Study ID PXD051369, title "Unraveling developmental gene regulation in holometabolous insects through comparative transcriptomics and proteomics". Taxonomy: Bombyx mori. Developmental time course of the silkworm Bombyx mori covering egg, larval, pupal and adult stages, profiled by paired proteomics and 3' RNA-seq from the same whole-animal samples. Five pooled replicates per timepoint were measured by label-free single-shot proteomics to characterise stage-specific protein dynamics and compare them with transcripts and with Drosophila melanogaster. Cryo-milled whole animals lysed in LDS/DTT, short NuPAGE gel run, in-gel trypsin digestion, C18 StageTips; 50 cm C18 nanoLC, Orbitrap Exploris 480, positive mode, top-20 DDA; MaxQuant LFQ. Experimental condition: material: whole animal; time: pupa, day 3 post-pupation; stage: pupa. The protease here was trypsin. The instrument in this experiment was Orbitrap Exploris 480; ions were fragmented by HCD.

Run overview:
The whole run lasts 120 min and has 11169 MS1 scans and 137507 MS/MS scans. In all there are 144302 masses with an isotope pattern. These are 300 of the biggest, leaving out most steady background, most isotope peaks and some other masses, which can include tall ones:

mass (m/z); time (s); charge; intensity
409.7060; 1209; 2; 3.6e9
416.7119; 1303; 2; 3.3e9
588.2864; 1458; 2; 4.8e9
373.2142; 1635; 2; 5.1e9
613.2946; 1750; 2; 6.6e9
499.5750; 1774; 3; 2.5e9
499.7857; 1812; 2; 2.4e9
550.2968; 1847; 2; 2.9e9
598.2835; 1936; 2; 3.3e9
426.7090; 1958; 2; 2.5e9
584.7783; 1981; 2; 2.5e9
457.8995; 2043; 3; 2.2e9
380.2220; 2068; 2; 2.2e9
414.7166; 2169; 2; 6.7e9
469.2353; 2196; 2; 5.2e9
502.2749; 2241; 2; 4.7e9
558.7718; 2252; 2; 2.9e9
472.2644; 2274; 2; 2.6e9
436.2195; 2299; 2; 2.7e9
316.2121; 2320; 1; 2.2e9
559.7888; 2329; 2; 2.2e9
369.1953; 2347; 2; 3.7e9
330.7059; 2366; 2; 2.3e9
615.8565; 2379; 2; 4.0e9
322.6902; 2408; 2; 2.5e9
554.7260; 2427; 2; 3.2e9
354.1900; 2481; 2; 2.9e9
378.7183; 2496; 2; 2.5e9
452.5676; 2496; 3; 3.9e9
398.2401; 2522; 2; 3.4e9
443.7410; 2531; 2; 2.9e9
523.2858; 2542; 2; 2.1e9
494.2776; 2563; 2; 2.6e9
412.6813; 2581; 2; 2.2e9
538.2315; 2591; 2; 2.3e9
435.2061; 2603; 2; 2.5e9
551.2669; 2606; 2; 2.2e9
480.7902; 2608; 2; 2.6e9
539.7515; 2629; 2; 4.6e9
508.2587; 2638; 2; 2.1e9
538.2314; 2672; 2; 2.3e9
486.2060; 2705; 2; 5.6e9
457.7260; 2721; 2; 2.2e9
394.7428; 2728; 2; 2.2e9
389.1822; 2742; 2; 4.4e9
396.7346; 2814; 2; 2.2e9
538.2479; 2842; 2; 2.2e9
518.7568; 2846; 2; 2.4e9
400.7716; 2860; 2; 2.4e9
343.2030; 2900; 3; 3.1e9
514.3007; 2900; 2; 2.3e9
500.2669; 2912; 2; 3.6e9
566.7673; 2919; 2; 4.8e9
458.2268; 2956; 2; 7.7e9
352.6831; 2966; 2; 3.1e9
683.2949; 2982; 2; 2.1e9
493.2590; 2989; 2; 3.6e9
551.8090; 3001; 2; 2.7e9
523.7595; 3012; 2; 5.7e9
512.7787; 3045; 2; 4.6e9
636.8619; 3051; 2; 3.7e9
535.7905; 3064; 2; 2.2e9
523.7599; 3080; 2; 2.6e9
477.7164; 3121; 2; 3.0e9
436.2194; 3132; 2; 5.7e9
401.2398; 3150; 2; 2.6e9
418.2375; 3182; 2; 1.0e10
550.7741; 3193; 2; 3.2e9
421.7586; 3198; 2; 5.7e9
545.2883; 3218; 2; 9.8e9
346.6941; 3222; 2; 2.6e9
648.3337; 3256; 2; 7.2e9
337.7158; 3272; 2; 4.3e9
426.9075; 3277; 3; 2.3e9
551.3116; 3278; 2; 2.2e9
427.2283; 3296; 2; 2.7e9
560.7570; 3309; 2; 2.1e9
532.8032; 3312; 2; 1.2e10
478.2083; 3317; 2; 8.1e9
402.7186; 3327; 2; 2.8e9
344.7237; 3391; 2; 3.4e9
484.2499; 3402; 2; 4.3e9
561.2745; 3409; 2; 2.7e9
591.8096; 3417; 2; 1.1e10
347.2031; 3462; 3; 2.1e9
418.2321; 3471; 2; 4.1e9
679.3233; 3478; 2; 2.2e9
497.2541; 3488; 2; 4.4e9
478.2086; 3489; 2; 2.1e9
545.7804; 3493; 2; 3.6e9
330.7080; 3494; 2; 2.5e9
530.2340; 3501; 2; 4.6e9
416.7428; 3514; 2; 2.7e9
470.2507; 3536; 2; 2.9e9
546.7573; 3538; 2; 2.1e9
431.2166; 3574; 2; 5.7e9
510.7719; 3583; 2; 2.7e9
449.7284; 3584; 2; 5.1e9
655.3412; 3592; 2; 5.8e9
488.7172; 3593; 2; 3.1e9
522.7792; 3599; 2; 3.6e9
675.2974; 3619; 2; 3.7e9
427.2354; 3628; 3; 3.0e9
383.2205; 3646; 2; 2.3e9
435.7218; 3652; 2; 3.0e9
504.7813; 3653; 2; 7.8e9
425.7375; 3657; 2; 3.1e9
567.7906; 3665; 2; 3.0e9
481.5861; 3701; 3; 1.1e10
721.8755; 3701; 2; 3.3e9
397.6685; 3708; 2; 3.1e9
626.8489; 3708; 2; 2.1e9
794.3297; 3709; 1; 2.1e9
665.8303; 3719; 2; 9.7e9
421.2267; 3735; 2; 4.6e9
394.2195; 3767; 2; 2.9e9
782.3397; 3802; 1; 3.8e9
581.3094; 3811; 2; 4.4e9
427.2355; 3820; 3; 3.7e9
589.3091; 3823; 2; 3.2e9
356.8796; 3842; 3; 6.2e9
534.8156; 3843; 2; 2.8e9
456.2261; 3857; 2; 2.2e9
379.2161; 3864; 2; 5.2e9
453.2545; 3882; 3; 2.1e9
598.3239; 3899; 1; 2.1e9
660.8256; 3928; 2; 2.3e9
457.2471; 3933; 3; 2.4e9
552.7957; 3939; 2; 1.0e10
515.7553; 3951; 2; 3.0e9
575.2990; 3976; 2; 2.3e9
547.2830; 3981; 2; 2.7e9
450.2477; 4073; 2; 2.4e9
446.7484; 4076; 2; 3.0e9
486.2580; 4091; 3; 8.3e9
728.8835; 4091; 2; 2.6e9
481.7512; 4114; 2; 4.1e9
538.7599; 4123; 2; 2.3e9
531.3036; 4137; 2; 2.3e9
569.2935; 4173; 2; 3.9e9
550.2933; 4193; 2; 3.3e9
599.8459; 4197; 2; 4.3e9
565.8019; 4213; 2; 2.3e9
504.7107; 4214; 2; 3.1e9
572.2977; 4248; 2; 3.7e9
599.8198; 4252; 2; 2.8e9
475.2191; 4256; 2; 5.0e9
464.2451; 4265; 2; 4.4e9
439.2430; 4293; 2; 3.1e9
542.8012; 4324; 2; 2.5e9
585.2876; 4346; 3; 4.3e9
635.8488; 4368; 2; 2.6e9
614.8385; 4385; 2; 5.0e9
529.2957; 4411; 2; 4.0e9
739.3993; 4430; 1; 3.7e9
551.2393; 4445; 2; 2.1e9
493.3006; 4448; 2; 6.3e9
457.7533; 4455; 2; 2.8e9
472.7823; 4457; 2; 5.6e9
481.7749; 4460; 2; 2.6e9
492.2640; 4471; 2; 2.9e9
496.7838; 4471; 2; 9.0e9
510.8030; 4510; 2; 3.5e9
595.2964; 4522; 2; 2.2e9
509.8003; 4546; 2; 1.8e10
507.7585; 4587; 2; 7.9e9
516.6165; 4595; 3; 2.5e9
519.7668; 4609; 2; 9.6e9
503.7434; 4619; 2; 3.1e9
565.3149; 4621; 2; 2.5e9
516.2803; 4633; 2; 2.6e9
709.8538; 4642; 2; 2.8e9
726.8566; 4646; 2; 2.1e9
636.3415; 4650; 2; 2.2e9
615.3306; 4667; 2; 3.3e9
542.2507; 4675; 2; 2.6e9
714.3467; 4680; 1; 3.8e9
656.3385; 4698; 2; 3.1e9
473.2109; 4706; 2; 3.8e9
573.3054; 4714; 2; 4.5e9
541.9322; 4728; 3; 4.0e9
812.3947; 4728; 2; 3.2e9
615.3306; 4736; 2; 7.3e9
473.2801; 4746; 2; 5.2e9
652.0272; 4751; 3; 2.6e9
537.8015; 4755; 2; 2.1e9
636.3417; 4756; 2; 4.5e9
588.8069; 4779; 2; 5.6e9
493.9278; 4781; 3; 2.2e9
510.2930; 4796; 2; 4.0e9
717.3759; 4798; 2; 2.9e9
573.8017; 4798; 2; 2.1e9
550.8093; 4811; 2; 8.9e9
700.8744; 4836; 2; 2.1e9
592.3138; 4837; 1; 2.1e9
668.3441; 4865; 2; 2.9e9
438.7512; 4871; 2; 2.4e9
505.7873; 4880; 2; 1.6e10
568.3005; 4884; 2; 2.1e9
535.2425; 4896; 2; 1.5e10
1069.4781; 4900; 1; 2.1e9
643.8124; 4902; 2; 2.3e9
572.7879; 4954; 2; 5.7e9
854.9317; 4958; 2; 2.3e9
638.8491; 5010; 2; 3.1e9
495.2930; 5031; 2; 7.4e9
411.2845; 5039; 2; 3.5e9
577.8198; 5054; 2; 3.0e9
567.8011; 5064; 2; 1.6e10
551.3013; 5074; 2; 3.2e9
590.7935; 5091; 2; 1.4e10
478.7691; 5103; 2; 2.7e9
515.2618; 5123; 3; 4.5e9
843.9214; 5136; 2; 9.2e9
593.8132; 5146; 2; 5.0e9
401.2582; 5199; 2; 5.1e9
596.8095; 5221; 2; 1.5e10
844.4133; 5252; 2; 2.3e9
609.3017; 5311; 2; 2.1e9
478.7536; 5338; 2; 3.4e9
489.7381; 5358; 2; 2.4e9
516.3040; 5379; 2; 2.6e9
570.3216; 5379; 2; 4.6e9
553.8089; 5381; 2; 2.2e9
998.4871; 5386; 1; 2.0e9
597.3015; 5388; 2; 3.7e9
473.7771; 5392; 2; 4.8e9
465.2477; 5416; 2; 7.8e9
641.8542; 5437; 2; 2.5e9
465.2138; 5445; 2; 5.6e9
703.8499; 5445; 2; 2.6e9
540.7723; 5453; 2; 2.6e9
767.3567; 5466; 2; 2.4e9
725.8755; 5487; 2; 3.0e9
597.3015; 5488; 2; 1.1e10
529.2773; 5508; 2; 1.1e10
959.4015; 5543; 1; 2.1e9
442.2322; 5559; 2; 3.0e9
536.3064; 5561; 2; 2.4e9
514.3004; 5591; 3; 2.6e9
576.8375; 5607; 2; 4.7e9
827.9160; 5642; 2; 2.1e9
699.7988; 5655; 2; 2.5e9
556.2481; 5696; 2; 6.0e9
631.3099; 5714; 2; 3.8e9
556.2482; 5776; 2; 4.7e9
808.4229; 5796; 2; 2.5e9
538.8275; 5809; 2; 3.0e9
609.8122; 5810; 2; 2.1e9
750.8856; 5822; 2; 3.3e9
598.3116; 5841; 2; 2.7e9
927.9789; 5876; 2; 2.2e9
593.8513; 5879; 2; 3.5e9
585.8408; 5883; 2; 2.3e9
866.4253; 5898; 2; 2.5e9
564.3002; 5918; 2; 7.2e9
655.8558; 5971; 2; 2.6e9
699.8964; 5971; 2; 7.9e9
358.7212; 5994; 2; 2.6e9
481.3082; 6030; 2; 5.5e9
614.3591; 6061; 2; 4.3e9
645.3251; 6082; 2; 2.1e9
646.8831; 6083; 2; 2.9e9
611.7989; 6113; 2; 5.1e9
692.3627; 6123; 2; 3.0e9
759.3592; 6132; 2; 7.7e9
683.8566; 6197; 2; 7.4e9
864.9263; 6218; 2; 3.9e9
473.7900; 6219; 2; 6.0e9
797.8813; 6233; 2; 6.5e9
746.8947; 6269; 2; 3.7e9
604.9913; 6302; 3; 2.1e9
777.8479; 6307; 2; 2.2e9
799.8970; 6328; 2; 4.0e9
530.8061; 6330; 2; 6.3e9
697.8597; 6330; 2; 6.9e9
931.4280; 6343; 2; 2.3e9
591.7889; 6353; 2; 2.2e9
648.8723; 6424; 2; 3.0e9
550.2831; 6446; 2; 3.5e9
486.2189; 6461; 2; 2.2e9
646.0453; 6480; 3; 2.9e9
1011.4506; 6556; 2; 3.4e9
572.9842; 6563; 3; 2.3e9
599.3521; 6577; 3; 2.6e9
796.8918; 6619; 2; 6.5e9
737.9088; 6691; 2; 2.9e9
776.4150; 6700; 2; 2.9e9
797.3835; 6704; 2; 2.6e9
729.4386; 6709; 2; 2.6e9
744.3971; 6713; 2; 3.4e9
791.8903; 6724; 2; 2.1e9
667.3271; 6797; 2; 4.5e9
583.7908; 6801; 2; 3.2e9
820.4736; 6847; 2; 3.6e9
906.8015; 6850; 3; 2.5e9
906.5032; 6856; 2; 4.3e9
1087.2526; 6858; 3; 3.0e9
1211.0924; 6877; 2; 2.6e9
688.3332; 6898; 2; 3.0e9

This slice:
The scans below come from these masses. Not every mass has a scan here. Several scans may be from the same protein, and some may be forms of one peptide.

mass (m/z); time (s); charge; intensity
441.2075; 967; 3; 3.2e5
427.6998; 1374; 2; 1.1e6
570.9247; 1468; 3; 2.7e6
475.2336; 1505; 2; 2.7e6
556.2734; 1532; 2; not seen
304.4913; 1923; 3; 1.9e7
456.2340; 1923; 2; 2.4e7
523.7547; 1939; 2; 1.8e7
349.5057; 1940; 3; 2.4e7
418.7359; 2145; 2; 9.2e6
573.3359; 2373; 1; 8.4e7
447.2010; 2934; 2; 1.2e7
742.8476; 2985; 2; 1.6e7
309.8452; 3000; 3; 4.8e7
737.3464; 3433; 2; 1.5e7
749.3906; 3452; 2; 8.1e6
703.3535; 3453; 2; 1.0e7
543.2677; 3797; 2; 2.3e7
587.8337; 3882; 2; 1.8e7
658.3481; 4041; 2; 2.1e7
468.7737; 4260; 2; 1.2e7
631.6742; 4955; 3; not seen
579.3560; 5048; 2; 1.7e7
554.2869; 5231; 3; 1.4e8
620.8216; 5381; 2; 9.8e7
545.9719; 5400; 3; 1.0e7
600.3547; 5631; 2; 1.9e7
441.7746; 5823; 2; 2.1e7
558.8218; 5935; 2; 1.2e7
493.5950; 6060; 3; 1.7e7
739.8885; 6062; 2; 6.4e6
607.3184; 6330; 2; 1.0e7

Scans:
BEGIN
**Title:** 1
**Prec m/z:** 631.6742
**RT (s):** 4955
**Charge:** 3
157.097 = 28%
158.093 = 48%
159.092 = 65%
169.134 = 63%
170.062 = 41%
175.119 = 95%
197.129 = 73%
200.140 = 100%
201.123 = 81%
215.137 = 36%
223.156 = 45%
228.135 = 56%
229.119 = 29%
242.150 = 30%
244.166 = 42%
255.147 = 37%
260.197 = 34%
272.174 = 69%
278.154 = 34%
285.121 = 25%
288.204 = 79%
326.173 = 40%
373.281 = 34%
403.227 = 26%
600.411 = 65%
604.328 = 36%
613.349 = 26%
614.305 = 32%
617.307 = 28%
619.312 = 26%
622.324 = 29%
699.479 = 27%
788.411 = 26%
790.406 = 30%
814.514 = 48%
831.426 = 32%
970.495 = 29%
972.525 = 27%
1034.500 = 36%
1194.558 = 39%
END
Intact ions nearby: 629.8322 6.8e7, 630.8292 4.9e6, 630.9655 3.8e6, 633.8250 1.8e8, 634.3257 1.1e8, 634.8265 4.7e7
Candidates:
1) VGINHTVNDEDVVQLIK: 90%
Source protein: Developmentally-regulated GTP-binding protein 2 (101739147, A0A8R2AQA5)
Annotated peaks: 260.197 = y(2)+ | 373.281 = y(3)+ | 600.411 = y(5)+ | 699.479 = y(6)+ | 814.514 = y(7)+ | 157.097 = b(2)+ | 622.324 = b(6)+ | 1194.558 = b(11)+ | 604.328 = b(6)-H2O+

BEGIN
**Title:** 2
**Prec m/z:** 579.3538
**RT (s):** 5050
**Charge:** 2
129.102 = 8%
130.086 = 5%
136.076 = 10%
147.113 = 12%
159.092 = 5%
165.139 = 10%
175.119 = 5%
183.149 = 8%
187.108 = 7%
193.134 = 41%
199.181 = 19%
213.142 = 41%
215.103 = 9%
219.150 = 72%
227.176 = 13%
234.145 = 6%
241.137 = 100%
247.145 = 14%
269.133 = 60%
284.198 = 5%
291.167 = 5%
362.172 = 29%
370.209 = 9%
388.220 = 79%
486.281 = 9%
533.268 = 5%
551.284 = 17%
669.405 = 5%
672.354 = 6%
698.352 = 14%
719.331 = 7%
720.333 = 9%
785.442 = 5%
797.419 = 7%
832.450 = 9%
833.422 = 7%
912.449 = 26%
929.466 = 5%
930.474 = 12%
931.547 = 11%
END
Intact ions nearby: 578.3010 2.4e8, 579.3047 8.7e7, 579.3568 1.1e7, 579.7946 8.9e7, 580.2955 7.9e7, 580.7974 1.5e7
Candidates:
1) LIVYNVAPIR: 25%
2) LIQRGAASTIK: 5%
Different peptides fit this precursor.
Source protein: SCD domain-containing protein (A0A8R1WK11), if the peptide is right
Annotated peaks (first sequence): 175.119 = y(1)+ | 669.405 = y(6)+ | 931.547 = y(8)+ | 227.176 = b(2)+ | 199.181 = a(2)+ | 136.076 = imm Y
Probable co-eluting peptide: FVDVFYPGSK [z=2] - 147.113 = y(1)+ | 234.145 = y(2)+ | 247.145 = b(2)+ | 291.167 = y(3)+ | 362.172 = b(3)+ | 388.220 = y(4)+ | 551.284 = y(5)+ | 698.352 = y(6)+ | 797.419 = y(7)+ | 912.449 = y(8)+

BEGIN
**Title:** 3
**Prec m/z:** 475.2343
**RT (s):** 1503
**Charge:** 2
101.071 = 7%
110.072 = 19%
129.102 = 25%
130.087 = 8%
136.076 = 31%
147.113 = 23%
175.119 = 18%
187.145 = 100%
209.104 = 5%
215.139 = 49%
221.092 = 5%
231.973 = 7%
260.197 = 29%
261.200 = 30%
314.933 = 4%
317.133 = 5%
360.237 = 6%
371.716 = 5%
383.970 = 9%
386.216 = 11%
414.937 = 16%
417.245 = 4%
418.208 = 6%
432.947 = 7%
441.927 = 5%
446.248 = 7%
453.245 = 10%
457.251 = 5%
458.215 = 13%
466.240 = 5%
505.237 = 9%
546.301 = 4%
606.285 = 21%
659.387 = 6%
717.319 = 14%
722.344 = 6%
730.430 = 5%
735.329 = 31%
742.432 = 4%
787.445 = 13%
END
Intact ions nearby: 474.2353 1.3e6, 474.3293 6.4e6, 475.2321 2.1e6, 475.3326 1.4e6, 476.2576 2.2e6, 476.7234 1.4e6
Candidates:
1) HAGLYTC(+57.02)K: 65%
Source protein: Tyrosine-protein kinase-like otk (A0A8R2RAV1), if the peptide is right
Annotated peaks: 147.113 = y(1)+ | 209.104 = b(2)+ | 129.102 = y(1)-H2O+ | 130.087 = y(1)-NH3+ | 110.072 = imm H | 136.076 = imm Y

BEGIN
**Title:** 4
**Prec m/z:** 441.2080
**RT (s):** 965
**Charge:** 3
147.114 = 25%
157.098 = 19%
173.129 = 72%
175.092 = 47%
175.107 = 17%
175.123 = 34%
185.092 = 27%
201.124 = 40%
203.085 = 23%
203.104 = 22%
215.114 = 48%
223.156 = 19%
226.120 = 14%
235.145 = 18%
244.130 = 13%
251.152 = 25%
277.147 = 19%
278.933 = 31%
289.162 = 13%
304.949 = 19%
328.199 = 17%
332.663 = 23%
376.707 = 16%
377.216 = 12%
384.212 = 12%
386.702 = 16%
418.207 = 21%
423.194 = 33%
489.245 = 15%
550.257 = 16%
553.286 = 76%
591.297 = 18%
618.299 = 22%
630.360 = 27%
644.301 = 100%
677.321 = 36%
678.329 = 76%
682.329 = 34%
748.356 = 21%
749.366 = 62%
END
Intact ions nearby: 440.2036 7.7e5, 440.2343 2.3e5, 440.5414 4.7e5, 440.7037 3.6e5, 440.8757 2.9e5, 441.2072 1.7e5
Candidates:
1) TTETDKPENER picked at isotope +2: 65%
Source protein: C2H2-type domain-containing protein (101736594, A0A8R2ALU7), if the peptide is right
Annotated peaks: 418.207 = y(3)+ | 644.301 = y(5)+ | 386.702 = y(6)++ | 203.104 = b(2)+ | 550.257 = y(9)-H2O++ | 185.092 = b(2)-H2O+ | 175.107 = a(2)+

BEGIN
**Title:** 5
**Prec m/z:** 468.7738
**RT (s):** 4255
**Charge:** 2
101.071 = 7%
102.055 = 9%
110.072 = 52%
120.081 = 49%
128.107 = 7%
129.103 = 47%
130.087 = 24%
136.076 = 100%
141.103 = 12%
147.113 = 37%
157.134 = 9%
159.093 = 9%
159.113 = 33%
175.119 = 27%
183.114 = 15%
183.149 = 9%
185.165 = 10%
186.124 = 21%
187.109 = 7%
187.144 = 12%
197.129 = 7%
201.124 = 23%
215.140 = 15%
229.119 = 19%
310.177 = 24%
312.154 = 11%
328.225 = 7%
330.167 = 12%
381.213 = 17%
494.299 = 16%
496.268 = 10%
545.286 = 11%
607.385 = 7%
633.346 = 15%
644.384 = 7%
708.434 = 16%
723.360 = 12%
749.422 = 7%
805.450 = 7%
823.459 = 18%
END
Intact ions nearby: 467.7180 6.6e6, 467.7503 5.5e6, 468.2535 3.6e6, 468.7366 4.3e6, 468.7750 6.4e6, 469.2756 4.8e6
Candidates:
1) LDTLLAYK: 99%
Source protein: beta-N-acetylhexosaminidase (A0A8R2AIL7)
Annotated peaks: 147.113 = y(1)+ | 310.177 = y(2)+ | 381.213 = y(3)+ | 494.299 = y(4)+ | 607.385 = y(5)+ | 708.434 = y(6)+ | 823.459 = y(7)+ | 229.119 = b(2)+ | 330.167 = b(3)+ | 129.103 = y(1)-H2O+ | 130.087 = y(1)-NH3+ | 805.450 = y(7)-H2O+ | 312.154 = b(3)-H2O+ | 201.124 = a(2)+ | 187.144 = internal-TL-CO | 197.129 = internal-TL-H2O | 215.140 = internal-TL | 328.225 = internal-TLL | 136.076 = imm Y

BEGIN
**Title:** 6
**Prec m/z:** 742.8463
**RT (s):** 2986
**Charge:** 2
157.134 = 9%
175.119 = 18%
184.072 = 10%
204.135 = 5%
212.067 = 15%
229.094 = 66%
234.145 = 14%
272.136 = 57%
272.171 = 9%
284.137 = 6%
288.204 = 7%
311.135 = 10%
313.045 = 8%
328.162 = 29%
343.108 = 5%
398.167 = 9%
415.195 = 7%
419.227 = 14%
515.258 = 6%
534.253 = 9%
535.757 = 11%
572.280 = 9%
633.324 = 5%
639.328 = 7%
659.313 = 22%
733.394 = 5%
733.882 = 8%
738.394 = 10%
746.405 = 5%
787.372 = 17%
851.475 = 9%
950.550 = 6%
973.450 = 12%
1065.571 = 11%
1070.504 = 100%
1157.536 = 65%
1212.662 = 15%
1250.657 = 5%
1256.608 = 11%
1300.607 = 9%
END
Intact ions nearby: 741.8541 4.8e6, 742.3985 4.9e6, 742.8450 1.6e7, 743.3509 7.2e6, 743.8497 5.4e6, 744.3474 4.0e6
Candidates:
1) NNVSPWQSGGPGER: 99%
Source protein: C2H2-type domain-containing protein (101736594, A0A8R2ALU7)
Annotated peaks: 175.119 = y(1)+ | 515.258 = y(5)+ | 572.280 = y(6)+ | 659.313 = y(7)+ | 787.372 = y(8)+ | 973.450 = y(9)+ | 1070.504 = y(10)+ | 535.757 = y(10)++ | 1157.536 = y(11)+ | 1256.608 = y(12)+ | 229.094 = b(2)+ | 328.162 = b(3)+ | 415.195 = b(4)+ | 212.067 = b(2)-NH3+ | 311.135 = b(3)-NH3+ | 398.167 = b(4)-NH3+

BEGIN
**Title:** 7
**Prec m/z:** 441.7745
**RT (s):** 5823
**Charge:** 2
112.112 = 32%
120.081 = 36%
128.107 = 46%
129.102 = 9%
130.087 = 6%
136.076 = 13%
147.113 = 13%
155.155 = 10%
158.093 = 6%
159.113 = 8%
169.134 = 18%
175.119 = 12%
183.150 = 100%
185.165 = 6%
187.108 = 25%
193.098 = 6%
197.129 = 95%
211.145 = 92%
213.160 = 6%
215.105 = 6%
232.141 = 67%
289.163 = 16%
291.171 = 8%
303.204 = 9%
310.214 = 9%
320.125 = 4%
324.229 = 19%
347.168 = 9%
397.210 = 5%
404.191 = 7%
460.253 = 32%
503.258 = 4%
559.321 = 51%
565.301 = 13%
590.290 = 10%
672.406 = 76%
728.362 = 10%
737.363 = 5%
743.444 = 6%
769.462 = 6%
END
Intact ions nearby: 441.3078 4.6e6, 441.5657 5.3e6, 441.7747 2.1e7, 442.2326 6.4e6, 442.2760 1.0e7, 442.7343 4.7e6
Candidates:
1) PIIVDGLR: 30%
2) LPSTPLVR: 30%
Different peptides fit this precursor.
Annotated peaks (first sequence): 175.119 = y(1)+ | 460.253 = y(4)+ | 559.321 = y(5)+ | 672.406 = y(6)+ | 211.145 = b(2)+ | 324.229 = b(3)+ | 158.093 = y(1)-NH3+ | 183.150 = a(2)+ | 185.165 = internal-IV-CO | 187.108 = internal-VD-CO | 213.160 = internal-IV | 215.105 = internal-VD

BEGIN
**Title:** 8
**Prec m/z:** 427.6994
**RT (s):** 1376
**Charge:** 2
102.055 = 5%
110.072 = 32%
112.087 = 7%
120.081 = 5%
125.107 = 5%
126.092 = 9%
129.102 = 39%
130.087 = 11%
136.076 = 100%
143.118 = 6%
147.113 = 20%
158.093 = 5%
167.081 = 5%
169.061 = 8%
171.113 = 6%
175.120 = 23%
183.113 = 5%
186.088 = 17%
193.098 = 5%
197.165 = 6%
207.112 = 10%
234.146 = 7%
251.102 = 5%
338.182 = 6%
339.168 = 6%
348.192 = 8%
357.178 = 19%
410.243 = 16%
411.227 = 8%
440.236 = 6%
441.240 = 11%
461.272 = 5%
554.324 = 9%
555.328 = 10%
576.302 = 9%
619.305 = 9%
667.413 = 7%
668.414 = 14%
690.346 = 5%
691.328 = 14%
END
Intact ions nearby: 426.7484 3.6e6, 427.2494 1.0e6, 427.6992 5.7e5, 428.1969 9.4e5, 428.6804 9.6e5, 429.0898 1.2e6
Candidates:
1) YDDINSK: 99%
Source protein: C2H2-type domain-containing protein (101736594, A0A8R2ALU7)
Annotated peaks: 147.113 = y(1)+ | 234.146 = y(2)+ | 348.192 = y(3)+ | 461.272 = y(4)+ | 576.302 = y(5)+ | 691.328 = y(6)+ | 129.102 = y(1)-H2O+ | 130.087 = y(1)-NH3+ | 251.102 = a(2)+ | 136.076 = imm Y

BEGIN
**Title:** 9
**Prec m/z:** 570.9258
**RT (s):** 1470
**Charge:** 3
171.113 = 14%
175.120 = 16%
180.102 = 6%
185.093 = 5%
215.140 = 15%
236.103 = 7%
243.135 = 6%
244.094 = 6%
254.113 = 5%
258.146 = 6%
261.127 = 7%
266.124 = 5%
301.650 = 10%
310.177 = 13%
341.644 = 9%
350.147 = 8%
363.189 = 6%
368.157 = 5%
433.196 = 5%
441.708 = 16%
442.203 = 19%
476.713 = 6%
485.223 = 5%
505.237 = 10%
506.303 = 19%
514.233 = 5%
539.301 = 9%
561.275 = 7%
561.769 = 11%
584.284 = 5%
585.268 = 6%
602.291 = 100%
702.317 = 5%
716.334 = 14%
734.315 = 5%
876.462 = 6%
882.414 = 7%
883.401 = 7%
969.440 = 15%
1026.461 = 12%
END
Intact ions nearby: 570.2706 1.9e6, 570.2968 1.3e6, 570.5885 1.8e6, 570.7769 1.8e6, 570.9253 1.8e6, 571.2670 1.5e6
Candidates:
1) IENEDQEM(+15.99)KDVSEK picked at isotope +1: 40%
Source protein: C2H2-type domain-containing protein (101736594, A0A8R2ALU7), if the peptide is right
Annotated peaks: 363.189 = y(3)+ | 734.315 = y(12)++ | 243.135 = b(2)+ | 258.146 = y(2)-H2O+ | 702.317 = y(12)-CH4SO++ | 215.140 = a(2)+

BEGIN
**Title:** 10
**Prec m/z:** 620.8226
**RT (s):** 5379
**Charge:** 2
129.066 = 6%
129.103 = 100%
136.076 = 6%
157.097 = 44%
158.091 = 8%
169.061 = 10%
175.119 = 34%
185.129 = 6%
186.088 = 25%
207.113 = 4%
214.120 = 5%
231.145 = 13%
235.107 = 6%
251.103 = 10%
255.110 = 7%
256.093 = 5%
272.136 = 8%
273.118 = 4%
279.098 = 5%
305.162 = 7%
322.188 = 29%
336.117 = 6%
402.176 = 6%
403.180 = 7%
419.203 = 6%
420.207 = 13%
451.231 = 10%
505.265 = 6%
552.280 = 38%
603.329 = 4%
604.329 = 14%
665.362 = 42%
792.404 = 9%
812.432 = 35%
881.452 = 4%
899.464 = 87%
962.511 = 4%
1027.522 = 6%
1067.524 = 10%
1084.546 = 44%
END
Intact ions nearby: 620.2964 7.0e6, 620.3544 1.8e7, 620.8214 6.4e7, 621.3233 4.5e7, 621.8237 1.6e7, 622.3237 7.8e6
Candidates:
1) GVGQSFLTEFR: 99%
Source protein: C2H2-type domain-containing protein (101736594, A0A8R2ALU7)
Annotated peaks: 175.119 = y(1)+ | 322.188 = y(2)+ | 451.231 = y(3)+ | 552.280 = y(4)+ | 665.362 = y(5)+ | 812.432 = y(6)+ | 899.464 = y(7)+ | 1027.522 = y(8)+ | 1084.546 = y(9)+ | 157.097 = b(2)+ | 214.120 = b(3)+ | 158.091 = y(1)-NH3+ | 305.162 = y(2)-NH3+ | 881.452 = y(7)-H2O+ | 505.265 = y(8)-H2O++ | 1067.524 = y(9)-NH3+ | 129.103 = a(2)+ | 186.088 = internal-GQ | 207.113 = internal-SF-CO | 235.107 = internal-SF | 255.110 = internal-GQS-H2O | 273.118 = internal-GQS

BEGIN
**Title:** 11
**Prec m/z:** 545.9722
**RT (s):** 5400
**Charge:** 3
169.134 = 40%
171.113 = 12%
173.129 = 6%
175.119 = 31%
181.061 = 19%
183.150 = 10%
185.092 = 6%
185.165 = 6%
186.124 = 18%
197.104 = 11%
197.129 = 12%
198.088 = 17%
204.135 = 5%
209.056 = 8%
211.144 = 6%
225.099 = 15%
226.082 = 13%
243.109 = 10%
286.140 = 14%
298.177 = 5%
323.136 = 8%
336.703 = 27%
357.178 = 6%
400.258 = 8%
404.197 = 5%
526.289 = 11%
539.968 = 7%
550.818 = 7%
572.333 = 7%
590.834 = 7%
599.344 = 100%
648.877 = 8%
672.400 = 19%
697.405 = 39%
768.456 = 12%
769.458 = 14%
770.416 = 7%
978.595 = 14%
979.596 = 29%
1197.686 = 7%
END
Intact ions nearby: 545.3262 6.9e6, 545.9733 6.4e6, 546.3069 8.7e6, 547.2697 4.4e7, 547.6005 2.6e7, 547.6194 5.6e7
Candidates:
1) QNPVPSLLDMPIRR: 90%
Source protein: C2H2-type domain-containing protein (101736594, A0A8R2ALU7)
Annotated peaks: 175.119 = y(1)+ | 672.400 = y(5)+ | 336.703 = y(5)++ | 550.818 = y(9)++ | 1197.686 = y(10)+ | 599.344 = y(10)++ | 648.877 = y(11)++ | 697.405 = y(12)++ | 243.109 = b(2)+ | 590.834 = y(10)-NH3++ | 225.099 = b(2)-H2O+ | 226.082 = b(2)-NH3+ | 323.136 = b(3)-NH3+ | 539.968 = p-H2O+++ | 169.134 = internal-PV-CO | 183.150 = internal-PI-CO | 185.092 = internal-PS | 197.129 = internal-PV | 211.144 = internal-PI | 298.177 = internal-PSL | 526.289 = internal-PSLLD

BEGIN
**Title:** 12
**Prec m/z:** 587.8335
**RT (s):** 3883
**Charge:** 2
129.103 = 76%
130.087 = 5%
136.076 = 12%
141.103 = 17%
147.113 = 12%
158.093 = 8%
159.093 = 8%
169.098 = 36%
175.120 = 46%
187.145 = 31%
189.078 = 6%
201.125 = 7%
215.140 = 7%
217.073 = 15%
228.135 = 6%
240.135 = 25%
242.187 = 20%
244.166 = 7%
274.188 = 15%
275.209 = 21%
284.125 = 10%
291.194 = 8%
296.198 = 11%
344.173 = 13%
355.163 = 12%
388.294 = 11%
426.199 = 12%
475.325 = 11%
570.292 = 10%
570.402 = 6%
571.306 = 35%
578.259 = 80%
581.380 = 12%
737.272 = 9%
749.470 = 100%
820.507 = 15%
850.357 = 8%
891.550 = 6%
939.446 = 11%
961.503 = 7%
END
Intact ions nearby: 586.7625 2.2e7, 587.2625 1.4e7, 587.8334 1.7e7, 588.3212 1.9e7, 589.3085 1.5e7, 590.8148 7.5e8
Candidates:
1) ADPAAPAPPVLR: 90%
Source protein: SCD domain-containing protein (A0A8R1WK11)
Annotated peaks: 175.120 = y(1)+ | 581.380 = y(5)+ | 749.470 = y(7)+ | 820.507 = y(8)+ | 891.550 = y(9)+ | 284.125 = b(3)+ | 355.163 = b(4)+ | 426.199 = b(5)+ | 158.093 = y(1)-NH3+ | 240.135 = internal-PAA

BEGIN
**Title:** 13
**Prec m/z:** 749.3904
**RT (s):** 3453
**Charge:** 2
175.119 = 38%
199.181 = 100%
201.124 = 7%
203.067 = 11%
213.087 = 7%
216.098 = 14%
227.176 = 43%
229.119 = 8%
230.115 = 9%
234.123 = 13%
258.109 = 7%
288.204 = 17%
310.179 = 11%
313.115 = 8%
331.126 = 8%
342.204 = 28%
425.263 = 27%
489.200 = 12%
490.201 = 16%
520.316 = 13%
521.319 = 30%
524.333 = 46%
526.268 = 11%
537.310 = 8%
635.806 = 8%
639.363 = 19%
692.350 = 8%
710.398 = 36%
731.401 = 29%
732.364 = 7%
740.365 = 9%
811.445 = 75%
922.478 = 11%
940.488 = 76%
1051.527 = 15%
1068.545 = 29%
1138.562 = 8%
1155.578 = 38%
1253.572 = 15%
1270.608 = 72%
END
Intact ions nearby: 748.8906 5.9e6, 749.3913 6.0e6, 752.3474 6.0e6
Candidates:
1) LLDSQETADVHLR picked at isotope +1: 99%
Source protein: C2H2-type domain-containing protein (101736594, A0A8R2ALU7)
Annotated peaks: 175.119 = y(1)+ | 288.204 = y(2)+ | 425.263 = y(3)+ | 524.333 = y(4)+ | 639.363 = y(5)+ | 710.398 = y(6)+ | 811.445 = y(7)+ | 940.488 = y(8)+ | 1068.545 = y(9)+ | 1155.578 = y(10)+ | 1270.608 = y(11)+ | 635.806 = y(11)++ | 692.350 = y(12)++ | 227.176 = b(2)+ | 342.204 = b(3)+ | 922.478 = y(8)-H2O+ | 1051.527 = y(9)-NH3+ | 526.268 = y(9)-NH3++ | 1138.562 = y(10)-NH3+ | 1253.572 = y(11)-NH3+ | 199.181 = a(2)+ | 201.124 = internal-LD-CO | 203.067 = internal-DS | 216.098 = internal-SQ | 229.119 = internal-LD | 230.115 = internal-QE-CO | 258.109 = internal-QE | 313.115 = internal-DSQ-H2O | 331.126 = internal-DSQ

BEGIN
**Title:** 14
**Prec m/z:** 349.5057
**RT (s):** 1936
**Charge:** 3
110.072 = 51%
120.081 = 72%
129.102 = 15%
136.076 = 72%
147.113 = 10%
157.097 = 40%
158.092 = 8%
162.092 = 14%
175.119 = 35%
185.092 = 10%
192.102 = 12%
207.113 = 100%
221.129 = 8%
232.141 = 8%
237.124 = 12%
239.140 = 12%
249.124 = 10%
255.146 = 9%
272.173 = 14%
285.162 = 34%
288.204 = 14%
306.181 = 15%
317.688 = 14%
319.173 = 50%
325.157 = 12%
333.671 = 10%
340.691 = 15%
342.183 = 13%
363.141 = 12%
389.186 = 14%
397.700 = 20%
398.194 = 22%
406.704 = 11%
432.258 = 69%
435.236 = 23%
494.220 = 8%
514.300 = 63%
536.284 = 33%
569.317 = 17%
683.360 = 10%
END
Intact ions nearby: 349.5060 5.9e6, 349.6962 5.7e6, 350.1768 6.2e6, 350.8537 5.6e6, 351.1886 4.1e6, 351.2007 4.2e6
Candidates:
1) SFENHLSGR: 99%
Source protein: C2H2-type domain-containing protein (101736594, A0A8R2ALU7)
Annotated peaks: 175.119 = y(1)+ | 232.141 = y(2)+ | 319.173 = y(3)+ | 432.258 = y(4)+ | 569.317 = y(5)+ | 285.162 = y(5)++ | 683.360 = y(6)+ | 342.183 = y(6)++ | 406.704 = y(7)++ | 158.092 = y(1)-NH3+ | 333.671 = y(6)-NH3++ | 397.700 = y(7)-H2O++ | 398.194 = y(7)-NH3++ | 207.113 = a(2)+ | 110.072 = imm H | 120.081 = imm F

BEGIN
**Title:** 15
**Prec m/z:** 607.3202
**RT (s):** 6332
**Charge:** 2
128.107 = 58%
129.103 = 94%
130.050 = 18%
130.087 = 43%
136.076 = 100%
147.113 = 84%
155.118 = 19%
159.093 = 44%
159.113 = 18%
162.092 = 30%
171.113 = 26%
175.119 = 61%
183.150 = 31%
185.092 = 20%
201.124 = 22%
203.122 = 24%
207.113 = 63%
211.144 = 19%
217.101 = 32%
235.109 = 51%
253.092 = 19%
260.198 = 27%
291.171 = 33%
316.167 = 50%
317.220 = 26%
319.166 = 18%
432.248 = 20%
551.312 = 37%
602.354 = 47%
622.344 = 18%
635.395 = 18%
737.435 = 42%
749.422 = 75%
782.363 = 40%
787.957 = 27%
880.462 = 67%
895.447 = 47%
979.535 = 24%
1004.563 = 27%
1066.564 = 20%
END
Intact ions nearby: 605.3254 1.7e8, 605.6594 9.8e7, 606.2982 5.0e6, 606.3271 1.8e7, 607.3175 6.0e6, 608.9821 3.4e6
Candidates:
1) FSVMFGLDAVK: 99%
Source protein: SCD domain-containing protein (A0A8R1WK11)
Annotated peaks: 147.113 = y(1)+ | 317.220 = y(3)+ | 432.248 = y(4)+ | 602.354 = y(6)+ | 749.422 = y(7)+ | 880.462 = y(8)+ | 979.535 = y(9)+ | 1066.564 = y(10)+ | 235.109 = b(2)+ | 129.103 = y(1)-H2O+ | 130.087 = y(1)-NH3+ | 217.101 = b(2)-H2O+ | 316.167 = b(3)-H2O+ | 207.113 = a(2)+

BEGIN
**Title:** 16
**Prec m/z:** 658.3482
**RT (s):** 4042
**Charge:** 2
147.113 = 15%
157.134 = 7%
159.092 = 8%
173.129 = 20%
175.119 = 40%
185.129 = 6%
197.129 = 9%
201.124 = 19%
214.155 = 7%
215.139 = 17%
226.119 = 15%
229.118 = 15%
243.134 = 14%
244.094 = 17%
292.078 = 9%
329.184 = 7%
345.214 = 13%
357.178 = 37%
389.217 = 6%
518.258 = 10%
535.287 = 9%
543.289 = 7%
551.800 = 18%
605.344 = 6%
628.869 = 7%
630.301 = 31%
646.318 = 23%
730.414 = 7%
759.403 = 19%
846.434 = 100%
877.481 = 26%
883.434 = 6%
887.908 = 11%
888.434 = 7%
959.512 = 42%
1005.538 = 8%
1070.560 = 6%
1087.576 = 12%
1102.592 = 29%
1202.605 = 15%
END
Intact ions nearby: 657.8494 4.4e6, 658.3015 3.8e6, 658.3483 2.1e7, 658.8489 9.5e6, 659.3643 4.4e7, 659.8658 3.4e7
Candidates:
1) IDQISIQEVDR: 99%
Source protein: Developmentally-regulated GTP-binding protein 2 (101739147, A0A8R2AQA5)
Annotated peaks: 175.119 = y(1)+ | 389.217 = y(3)+ | 518.258 = y(4)+ | 646.318 = y(5)+ | 759.403 = y(6)+ | 846.434 = y(7)+ | 959.512 = y(8)+ | 1087.576 = y(9)+ | 1202.605 = y(10)+ | 229.118 = b(2)+ | 357.178 = b(3)+ | 1070.560 = y(9)-NH3+ | 535.287 = y(9)-H2O++ | 201.124 = a(2)+ | 329.184 = a(3)+ | 244.094 = internal-DQ

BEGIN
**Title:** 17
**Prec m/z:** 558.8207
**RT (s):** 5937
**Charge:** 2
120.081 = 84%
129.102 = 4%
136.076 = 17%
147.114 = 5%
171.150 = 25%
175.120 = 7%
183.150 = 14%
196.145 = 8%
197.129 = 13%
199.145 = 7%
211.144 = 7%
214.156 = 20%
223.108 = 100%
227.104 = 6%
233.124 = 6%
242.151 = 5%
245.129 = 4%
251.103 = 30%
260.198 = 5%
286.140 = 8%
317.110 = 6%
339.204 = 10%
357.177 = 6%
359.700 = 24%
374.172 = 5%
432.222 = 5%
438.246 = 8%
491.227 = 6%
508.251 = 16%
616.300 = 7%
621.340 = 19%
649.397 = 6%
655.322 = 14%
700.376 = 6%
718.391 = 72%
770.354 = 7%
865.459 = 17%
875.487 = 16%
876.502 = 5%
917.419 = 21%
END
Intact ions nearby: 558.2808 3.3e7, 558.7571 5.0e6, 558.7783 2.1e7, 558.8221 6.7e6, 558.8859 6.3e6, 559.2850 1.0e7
Candidates:
1) QLPEFLELK: 99%
Source protein: SCD domain-containing protein (A0A8R1WK11)
Annotated peaks: 147.114 = y(1)+ | 260.198 = y(2)+ | 649.397 = y(5)+ | 875.487 = y(7)+ | 438.246 = y(7)++ | 242.151 = b(2)+ | 339.204 = b(3)+ | 129.102 = y(1)-H2O+ | 214.156 = a(2)+ | 374.172 = internal-PEF | 616.300 = internal-PEFLE | 120.081 = imm F

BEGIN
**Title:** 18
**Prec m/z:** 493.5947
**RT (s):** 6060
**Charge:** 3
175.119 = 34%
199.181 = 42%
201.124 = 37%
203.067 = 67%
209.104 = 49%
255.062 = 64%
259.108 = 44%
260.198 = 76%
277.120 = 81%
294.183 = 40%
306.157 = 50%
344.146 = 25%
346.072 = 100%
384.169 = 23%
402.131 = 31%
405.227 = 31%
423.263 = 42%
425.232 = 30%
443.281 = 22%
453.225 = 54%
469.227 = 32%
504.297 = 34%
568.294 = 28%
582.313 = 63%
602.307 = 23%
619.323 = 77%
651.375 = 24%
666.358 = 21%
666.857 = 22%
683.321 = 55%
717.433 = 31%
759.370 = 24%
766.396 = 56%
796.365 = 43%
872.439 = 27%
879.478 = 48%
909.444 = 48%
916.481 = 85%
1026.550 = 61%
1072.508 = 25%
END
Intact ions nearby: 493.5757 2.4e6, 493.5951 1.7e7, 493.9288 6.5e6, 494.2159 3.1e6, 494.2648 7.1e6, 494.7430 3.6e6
Candidates:
1) FPAHFLDDLYLK: 99%
Source protein: SCD domain-containing protein (A0A8R1WK11)
Annotated peaks: 260.198 = y(2)+ | 423.263 = y(3)+ | 651.375 = y(5)+ | 766.396 = y(6)+ | 879.478 = y(7)+ | 1026.550 = y(8)+ | 582.313 = y(9)++ | 666.358 = y(11)++ | 453.225 = b(4)+ | 425.232 = a(4)+ | 306.157 = internal-PAH | 344.146 = internal-LDD | 666.857 = y(11)++ 13C

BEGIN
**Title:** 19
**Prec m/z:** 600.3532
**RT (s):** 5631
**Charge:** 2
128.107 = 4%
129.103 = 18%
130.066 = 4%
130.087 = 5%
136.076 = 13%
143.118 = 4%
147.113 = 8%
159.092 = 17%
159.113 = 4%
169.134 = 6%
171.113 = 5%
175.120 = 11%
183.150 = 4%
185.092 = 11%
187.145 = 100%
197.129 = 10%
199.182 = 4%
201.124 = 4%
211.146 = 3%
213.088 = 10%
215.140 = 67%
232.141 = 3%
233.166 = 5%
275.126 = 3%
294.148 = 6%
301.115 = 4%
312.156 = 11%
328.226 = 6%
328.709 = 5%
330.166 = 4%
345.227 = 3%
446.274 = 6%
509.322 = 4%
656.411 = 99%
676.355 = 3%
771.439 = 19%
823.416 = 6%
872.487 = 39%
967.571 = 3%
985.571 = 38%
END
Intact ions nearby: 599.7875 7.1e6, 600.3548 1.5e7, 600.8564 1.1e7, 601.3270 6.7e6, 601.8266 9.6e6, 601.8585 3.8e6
Candidates:
1) TLLTDPITLGR: 99%
Source protein: Tyrosine-protein kinase-like otk (A0A8R2RAV1)
Annotated peaks: 175.120 = y(1)+ | 232.141 = y(2)+ | 345.227 = y(3)+ | 446.274 = y(4)+ | 656.411 = y(6)+ | 328.709 = y(6)++ | 771.439 = y(7)+ | 872.487 = y(8)+ | 985.571 = y(9)+ | 215.140 = b(2)+ | 328.226 = b(3)+ | 197.129 = b(2)-H2O+ | 187.145 = a(2)+ | 143.118 = internal-LG-CO | 171.113 = internal-LG | 183.150 = internal-PI-CO | 185.092 = internal-DP-CO | 211.146 = internal-PI | 213.088 = internal-DP | 312.156 = internal-LTD-H2O | 330.166 = internal-LTD

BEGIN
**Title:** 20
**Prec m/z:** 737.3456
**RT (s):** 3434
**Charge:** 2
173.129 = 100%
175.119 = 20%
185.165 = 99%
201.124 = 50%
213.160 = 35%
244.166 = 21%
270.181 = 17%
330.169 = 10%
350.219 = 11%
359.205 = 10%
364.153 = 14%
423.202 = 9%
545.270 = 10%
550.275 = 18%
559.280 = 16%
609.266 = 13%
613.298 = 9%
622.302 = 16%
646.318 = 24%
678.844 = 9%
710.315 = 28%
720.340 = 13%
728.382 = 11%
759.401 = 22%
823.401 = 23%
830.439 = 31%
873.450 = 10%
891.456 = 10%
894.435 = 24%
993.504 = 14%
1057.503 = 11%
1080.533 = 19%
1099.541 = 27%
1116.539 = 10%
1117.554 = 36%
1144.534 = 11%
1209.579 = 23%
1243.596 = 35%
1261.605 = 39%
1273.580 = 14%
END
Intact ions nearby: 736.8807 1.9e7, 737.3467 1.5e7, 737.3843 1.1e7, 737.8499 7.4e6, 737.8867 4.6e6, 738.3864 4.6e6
Candidates:
1) TVESYALTADTM(+15.99)R: 90%
Source protein: C2H2-type domain-containing protein (101736594, A0A8R2ALU7)
Annotated peaks: 175.119 = y(1)+ | 423.202 = y(3)+ | 609.266 = y(5)+ | 710.315 = y(6)+ | 823.401 = y(7)+ | 894.435 = y(8)+ | 1057.503 = y(9)+ | 1144.534 = y(10)+ | 1273.580 = y(11)+ | 201.124 = b(2)+ | 330.169 = b(3)+ | 359.205 = y(3)-CH4SO+ | 545.270 = y(5)-CH4SO+ | 646.318 = y(6)-CH4SO+ | 759.401 = y(7)-CH4SO+ | 830.439 = y(8)-CH4SO+ | 993.504 = y(9)-CH4SO+ | 1080.533 = y(10)-CH4SO+ | 1209.579 = y(11)-CH4SO+ | 173.129 = a(2)+

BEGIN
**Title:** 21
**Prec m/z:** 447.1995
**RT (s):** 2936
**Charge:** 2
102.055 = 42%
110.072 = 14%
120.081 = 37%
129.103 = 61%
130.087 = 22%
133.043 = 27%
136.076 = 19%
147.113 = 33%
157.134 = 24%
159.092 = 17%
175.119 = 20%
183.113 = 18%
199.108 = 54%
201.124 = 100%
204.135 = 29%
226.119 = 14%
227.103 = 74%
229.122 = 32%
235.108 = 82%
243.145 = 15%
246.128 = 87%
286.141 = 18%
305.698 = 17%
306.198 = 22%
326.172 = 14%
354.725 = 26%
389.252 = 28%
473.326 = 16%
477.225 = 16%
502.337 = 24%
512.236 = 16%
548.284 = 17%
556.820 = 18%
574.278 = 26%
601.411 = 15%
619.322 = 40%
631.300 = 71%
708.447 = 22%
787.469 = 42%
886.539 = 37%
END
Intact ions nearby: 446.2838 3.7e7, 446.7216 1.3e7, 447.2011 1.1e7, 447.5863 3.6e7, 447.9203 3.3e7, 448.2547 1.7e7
Candidates:
1) DFGPNMGR: 99%
Source protein: C2H2-type domain-containing protein (101736594, A0A8R2ALU7)
Annotated peaks: 175.119 = y(1)+ | 477.225 = y(4)+ | 574.278 = y(5)+ | 631.300 = y(6)+ | 235.108 = a(2)+ | 120.081 = imm F
Probable co-eluting peptide: VEPEVGEVINKK [z=3] - 147.113 = y(1)+ | 326.172 = b(3)+ | 389.252 = y(3)+ | 502.337 = y(4)+ | 787.469 = y(7)+ | 886.539 = y(8)+

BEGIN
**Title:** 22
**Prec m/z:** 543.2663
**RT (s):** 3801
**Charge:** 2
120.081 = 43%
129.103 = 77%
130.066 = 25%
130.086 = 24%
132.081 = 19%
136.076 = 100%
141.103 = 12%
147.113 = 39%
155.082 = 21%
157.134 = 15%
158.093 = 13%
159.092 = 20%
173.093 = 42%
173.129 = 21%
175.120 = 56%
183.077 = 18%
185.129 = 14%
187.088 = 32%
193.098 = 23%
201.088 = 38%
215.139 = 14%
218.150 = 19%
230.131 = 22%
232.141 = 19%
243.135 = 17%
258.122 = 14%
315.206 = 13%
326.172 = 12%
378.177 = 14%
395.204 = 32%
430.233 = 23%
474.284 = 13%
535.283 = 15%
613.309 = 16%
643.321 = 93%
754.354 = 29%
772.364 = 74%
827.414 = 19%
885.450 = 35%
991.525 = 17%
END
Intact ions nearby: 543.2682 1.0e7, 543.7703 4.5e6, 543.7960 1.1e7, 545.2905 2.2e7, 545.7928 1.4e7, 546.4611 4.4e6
Candidates:
1) EALETFYGR: 99%
Source protein: diphthine methyl ester synthase (101746700, A0A8R2AL89)
Annotated peaks: 175.120 = y(1)+ | 232.141 = y(2)+ | 395.204 = y(3)+ | 643.321 = y(5)+ | 772.364 = y(6)+ | 885.450 = y(7)+ | 201.088 = b(2)+ | 158.093 = y(1)-NH3+ | 378.177 = y(3)-NH3+ | 754.354 = y(6)-H2O+ | 183.077 = b(2)-H2O+ | 173.093 = a(2)+ | 157.134 = internal-AL-CO | 185.129 = internal-AL | 215.139 = internal-LE-CO | 243.135 = internal-LE | 120.081 = imm F | 136.076 = imm Y

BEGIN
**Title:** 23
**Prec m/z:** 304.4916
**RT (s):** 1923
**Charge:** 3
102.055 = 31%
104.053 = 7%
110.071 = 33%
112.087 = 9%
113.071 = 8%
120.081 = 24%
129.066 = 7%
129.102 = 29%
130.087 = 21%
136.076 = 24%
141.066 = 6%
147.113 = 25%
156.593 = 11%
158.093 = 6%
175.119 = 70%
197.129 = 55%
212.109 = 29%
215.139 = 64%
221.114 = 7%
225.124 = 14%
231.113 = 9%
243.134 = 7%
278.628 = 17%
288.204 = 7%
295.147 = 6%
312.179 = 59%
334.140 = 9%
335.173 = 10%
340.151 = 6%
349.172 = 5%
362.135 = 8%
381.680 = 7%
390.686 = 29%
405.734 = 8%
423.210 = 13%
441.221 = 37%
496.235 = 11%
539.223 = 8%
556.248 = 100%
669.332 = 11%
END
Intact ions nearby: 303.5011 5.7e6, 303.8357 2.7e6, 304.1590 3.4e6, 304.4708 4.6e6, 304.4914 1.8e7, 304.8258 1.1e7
Candidates:
1) IELDEHR: 98%
Source protein: C2H2-type domain-containing protein (101736594, A0A8R2ALU7)
Annotated peaks: 175.119 = y(1)+ | 312.179 = y(2)+ | 156.593 = y(2)++ | 441.221 = y(3)+ | 221.114 = y(3)++ | 556.248 = y(4)+ | 278.628 = y(4)++ | 669.332 = y(5)+ | 335.173 = y(5)++ | 243.134 = b(2)+ | 158.093 = y(1)-NH3+ | 423.210 = y(3)-H2O+ | 212.109 = y(3)-H2O++ | 539.223 = y(4)-NH3+ | 390.686 = y(6)-H2O++ | 225.124 = b(2)-H2O+ | 215.139 = a(2)+ | 102.055 = imm E | 110.071 = imm H | 112.087 = imm R-NH3

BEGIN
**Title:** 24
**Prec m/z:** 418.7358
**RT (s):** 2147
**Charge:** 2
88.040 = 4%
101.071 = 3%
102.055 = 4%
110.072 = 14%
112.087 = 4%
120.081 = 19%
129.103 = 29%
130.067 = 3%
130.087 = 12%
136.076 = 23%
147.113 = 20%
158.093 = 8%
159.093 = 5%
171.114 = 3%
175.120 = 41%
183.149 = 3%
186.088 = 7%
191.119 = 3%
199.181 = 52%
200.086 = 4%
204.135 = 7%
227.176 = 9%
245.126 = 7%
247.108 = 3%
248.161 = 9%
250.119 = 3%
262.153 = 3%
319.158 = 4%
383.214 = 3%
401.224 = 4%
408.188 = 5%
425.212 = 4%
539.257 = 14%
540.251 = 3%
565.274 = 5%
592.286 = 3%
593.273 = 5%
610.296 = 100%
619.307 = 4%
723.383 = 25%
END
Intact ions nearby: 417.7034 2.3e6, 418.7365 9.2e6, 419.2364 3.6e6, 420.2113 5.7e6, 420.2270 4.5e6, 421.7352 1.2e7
Candidates:
1) IIANYSR: 95%
Source protein: diphthine methyl ester synthase (101746700, A0A8R2AL89)
Annotated peaks: 175.120 = y(1)+ | 262.153 = y(2)+ | 425.212 = y(3)+ | 539.257 = y(4)+ | 610.296 = y(5)+ | 723.383 = y(6)+ | 227.176 = b(2)+ | 158.093 = y(1)-NH3+ | 245.126 = y(2)-NH3+ | 408.188 = y(3)-NH3+ | 592.286 = y(5)-H2O+ | 593.273 = y(5)-NH3+ | 199.181 = a(2)+ | 186.088 = internal-AN | 112.087 = imm R-NH3 | 136.076 = imm Y

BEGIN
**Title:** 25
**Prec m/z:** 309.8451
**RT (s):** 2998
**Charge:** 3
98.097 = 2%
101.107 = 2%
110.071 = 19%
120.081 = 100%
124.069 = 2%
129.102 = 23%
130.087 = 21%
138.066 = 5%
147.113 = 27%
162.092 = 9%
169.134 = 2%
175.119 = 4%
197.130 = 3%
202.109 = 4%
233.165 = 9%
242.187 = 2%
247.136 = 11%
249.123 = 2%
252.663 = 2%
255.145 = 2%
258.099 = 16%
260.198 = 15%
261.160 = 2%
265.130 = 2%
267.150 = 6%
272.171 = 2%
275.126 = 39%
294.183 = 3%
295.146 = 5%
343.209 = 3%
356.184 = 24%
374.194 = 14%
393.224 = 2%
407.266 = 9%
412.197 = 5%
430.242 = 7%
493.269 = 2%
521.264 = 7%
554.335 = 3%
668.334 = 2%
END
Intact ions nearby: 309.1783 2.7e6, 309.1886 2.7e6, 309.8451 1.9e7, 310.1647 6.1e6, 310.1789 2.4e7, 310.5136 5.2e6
Candidates:
1) HHVFFLK: 99%
Source protein: C2H2-type domain-containing protein (101736594, A0A8R2ALU7)
Annotated peaks: 147.113 = y(1)+ | 260.198 = y(2)+ | 407.266 = y(3)+ | 554.335 = y(4)+ | 275.126 = b(2)+ | 138.066 = b(2)++ | 374.194 = b(3)+ | 521.264 = b(4)+ | 668.334 = b(5)+ | 129.102 = y(1)-H2O+ | 130.087 = y(1)-NH3+ | 242.187 = y(2)-H2O+ | 356.184 = b(3)-H2O+ | 493.269 = a(4)+ | 233.165 = internal-FL-CO | 261.160 = internal-FL | 267.150 = internal-FF-CO | 295.146 = internal-FF | 101.107 = imm K | 110.071 = imm H | 120.081 = imm F

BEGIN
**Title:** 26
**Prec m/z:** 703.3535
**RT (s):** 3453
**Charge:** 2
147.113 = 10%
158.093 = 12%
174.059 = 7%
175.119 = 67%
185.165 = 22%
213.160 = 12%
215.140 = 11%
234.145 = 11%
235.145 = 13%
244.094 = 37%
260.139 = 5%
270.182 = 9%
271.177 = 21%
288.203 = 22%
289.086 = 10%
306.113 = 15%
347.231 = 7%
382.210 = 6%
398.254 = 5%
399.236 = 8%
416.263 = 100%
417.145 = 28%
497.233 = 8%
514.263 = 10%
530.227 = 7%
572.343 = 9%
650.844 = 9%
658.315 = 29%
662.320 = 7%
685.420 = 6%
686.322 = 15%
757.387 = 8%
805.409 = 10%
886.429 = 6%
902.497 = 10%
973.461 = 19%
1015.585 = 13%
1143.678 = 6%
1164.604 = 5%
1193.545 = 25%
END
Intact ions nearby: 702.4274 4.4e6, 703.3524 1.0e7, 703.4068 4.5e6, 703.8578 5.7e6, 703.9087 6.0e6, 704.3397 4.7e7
Candidates:
1) VLGYSEVPQEER: 99%
Source protein: Innexin (inx, A0A8R2G915)
Annotated peaks: 175.119 = y(1)+ | 658.315 = y(5)+ | 757.387 = y(6)+ | 886.429 = y(7)+ | 973.461 = y(8)+ | 1193.545 = y(10)+ | 213.160 = b(2)+ | 270.182 = b(3)+ | 158.093 = y(1)-NH3+ | 185.165 = a(2)+
Probable co-eluting peptide: VYKLENNVVLSK [z=2] - 147.113 = y(1)+ | 234.145 = y(2)+ | 347.231 = y(3)+ | 902.497 = y(8)+ | 1015.585 = y(9)+ | 1143.678 = y(10)+

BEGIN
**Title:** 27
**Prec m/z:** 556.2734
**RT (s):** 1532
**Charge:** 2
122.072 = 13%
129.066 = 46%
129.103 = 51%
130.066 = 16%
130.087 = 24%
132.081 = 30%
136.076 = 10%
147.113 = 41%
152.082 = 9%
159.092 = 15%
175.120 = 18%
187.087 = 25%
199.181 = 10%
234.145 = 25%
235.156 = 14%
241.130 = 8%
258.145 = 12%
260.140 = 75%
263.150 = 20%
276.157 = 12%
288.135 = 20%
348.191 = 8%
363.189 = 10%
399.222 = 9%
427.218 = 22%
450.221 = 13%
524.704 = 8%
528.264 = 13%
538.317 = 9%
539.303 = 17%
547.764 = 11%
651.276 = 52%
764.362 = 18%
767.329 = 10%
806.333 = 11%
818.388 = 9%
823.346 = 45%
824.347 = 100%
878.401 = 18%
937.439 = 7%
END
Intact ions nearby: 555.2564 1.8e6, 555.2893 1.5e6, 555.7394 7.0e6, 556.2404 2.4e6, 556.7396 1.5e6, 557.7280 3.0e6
Compared with scan 8, this peptide measures about 257.15 Da heavier. The peaks in common include scan 8's y(1)+, y(2)+ and y(3)+.
Candidates:
1) TRYDDINSK: 99%
Source protein: C2H2-type domain-containing protein (101736594, A0A8R2ALU7)
Annotated peaks: 147.113 = y(1)+ | 234.145 = y(2)+ | 348.191 = y(3)+ | 651.276 = b(5)+ | 764.362 = b(6)+ | 878.401 = b(7)+ | 129.103 = y(1)-H2O+ | 130.087 = y(1)-NH3+ | 241.130 = b(2)-NH3+ | 547.764 = p-NH3++ | 136.076 = imm Y

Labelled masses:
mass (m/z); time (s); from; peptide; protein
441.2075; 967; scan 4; TTETDKPENER picked at isotope +2 (uncertain); C2H2-type domain-containing protein (A0A8R2ALU7), if the peptide is right
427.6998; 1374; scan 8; YDDINSK; C2H2-type domain-containing protein (A0A8R2ALU7)
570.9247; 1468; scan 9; IENEDQEM(+15.99)KDVSEK picked at isotope +1 (only a guess); C2H2-type domain-containing protein (A0A8R2ALU7), if the peptide is right
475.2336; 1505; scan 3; HAGLYTC(+57.02)K (uncertain); Tyrosine-protein kinase-like otk (A0A8R2RAV1), if the peptide is right
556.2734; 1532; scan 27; TRYDDINSK; C2H2-type domain-containing protein (A0A8R2ALU7)
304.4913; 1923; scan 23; IELDEHR; C2H2-type domain-containing protein (A0A8R2ALU7)
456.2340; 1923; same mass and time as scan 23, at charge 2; IELDEHR; C2H2-type domain-containing protein (A0A8R2ALU7)
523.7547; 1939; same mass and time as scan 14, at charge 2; SFENHLSGR; C2H2-type domain-containing protein (A0A8R2ALU7)
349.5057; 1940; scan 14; SFENHLSGR; C2H2-type domain-containing protein (A0A8R2ALU7)
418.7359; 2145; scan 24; IIANYSR; diphthine methyl ester synthase (A0A8R2AL89)
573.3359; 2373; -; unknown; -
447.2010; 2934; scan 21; DFGPNMGR; C2H2-type domain-containing protein (A0A8R2ALU7)
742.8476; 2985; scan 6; NNVSPWQSGGPGER; C2H2-type domain-containing protein (A0A8R2ALU7)
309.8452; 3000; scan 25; HHVFFLK; C2H2-type domain-containing protein (A0A8R2ALU7)
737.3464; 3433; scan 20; TVESYALTADTM(+15.99)R; C2H2-type domain-containing protein (A0A8R2ALU7)
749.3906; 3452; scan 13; LLDSQETADVHLR picked at isotope +1; C2H2-type domain-containing protein (A0A8R2ALU7)
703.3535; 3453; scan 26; VLGYSEVPQEER; inx
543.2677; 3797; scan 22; EALETFYGR; diphthine methyl ester synthase (A0A8R2AL89)
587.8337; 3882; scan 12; ADPAAPAPPVLR; SCD domain-containing protein (A0A8R1WK11)
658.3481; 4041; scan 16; IDQISIQEVDR; Developmentally-regulated GTP-binding protein 2 (A0A8R2AQA5)
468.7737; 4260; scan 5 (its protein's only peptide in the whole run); LDTLLAYK; beta-N-acetylhexosaminidase (A0A8R2AIL7) (rests on one peptide)
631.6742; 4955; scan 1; VGINHTVNDEDVVQLIK; Developmentally-regulated GTP-binding protein 2 (A0A8R2AQA5)
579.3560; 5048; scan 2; LIVYNVAPIR (only a guess); SCD domain-containing protein (A0A8R1WK11), if the peptide is right
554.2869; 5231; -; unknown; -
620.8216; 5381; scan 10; GVGQSFLTEFR; C2H2-type domain-containing protein (A0A8R2ALU7)
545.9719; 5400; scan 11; QNPVPSLLDMPIRR; C2H2-type domain-containing protein (A0A8R2ALU7)
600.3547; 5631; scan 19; TLLTDPITLGR; Tyrosine-protein kinase-like otk (A0A8R2RAV1)
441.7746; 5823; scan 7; PIIVDGLR (only a guess); -
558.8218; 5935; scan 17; QLPEFLELK; SCD domain-containing protein (A0A8R1WK11)
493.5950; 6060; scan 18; FPAHFLDDLYLK; SCD domain-containing protein (A0A8R1WK11)
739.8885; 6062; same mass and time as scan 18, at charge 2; FPAHFLDDLYLK; SCD domain-containing protein (A0A8R1WK11)
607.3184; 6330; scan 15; FSVMFGLDAVK; SCD domain-containing protein (A0A8R1WK11)

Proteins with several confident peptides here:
- Scans 1 and 16: 2 peptides of Developmentally-regulated GTP-binding protein 2 (101739147, A0A8R2AQA5). These scans cover residues 248-258 and 347-363 of its 364 residues.
- Scans 6, 8, 10, 11, 13, 14, 20, 21, 23, 25 and 27: 11 peptides of C2H2-type domain-containing protein (101736594, A0A8R2ALU7). These scans cover residues 26-39, 69-90, 184-192, 208-216, 225-237, 302-308, 431-441, 451-463 and 467-473 of its 649 residues. Scans 4 and 9 may belong here too.
- Scans 12, 15, 17 and 18: 4 peptides of SCD domain-containing protein (A0A8R1WK11). These scans cover residues 383-394, 503-514, 1020-1028 and 1034-1044 of its 1262 residues. Scan 2 may belong here too.
- Scans 22 and 24: 2 peptides of diphthine methyl ester synthase (101746700, A0A8R2AL89). These scans cover residues 43-51 and 149-155 of its 267 residues.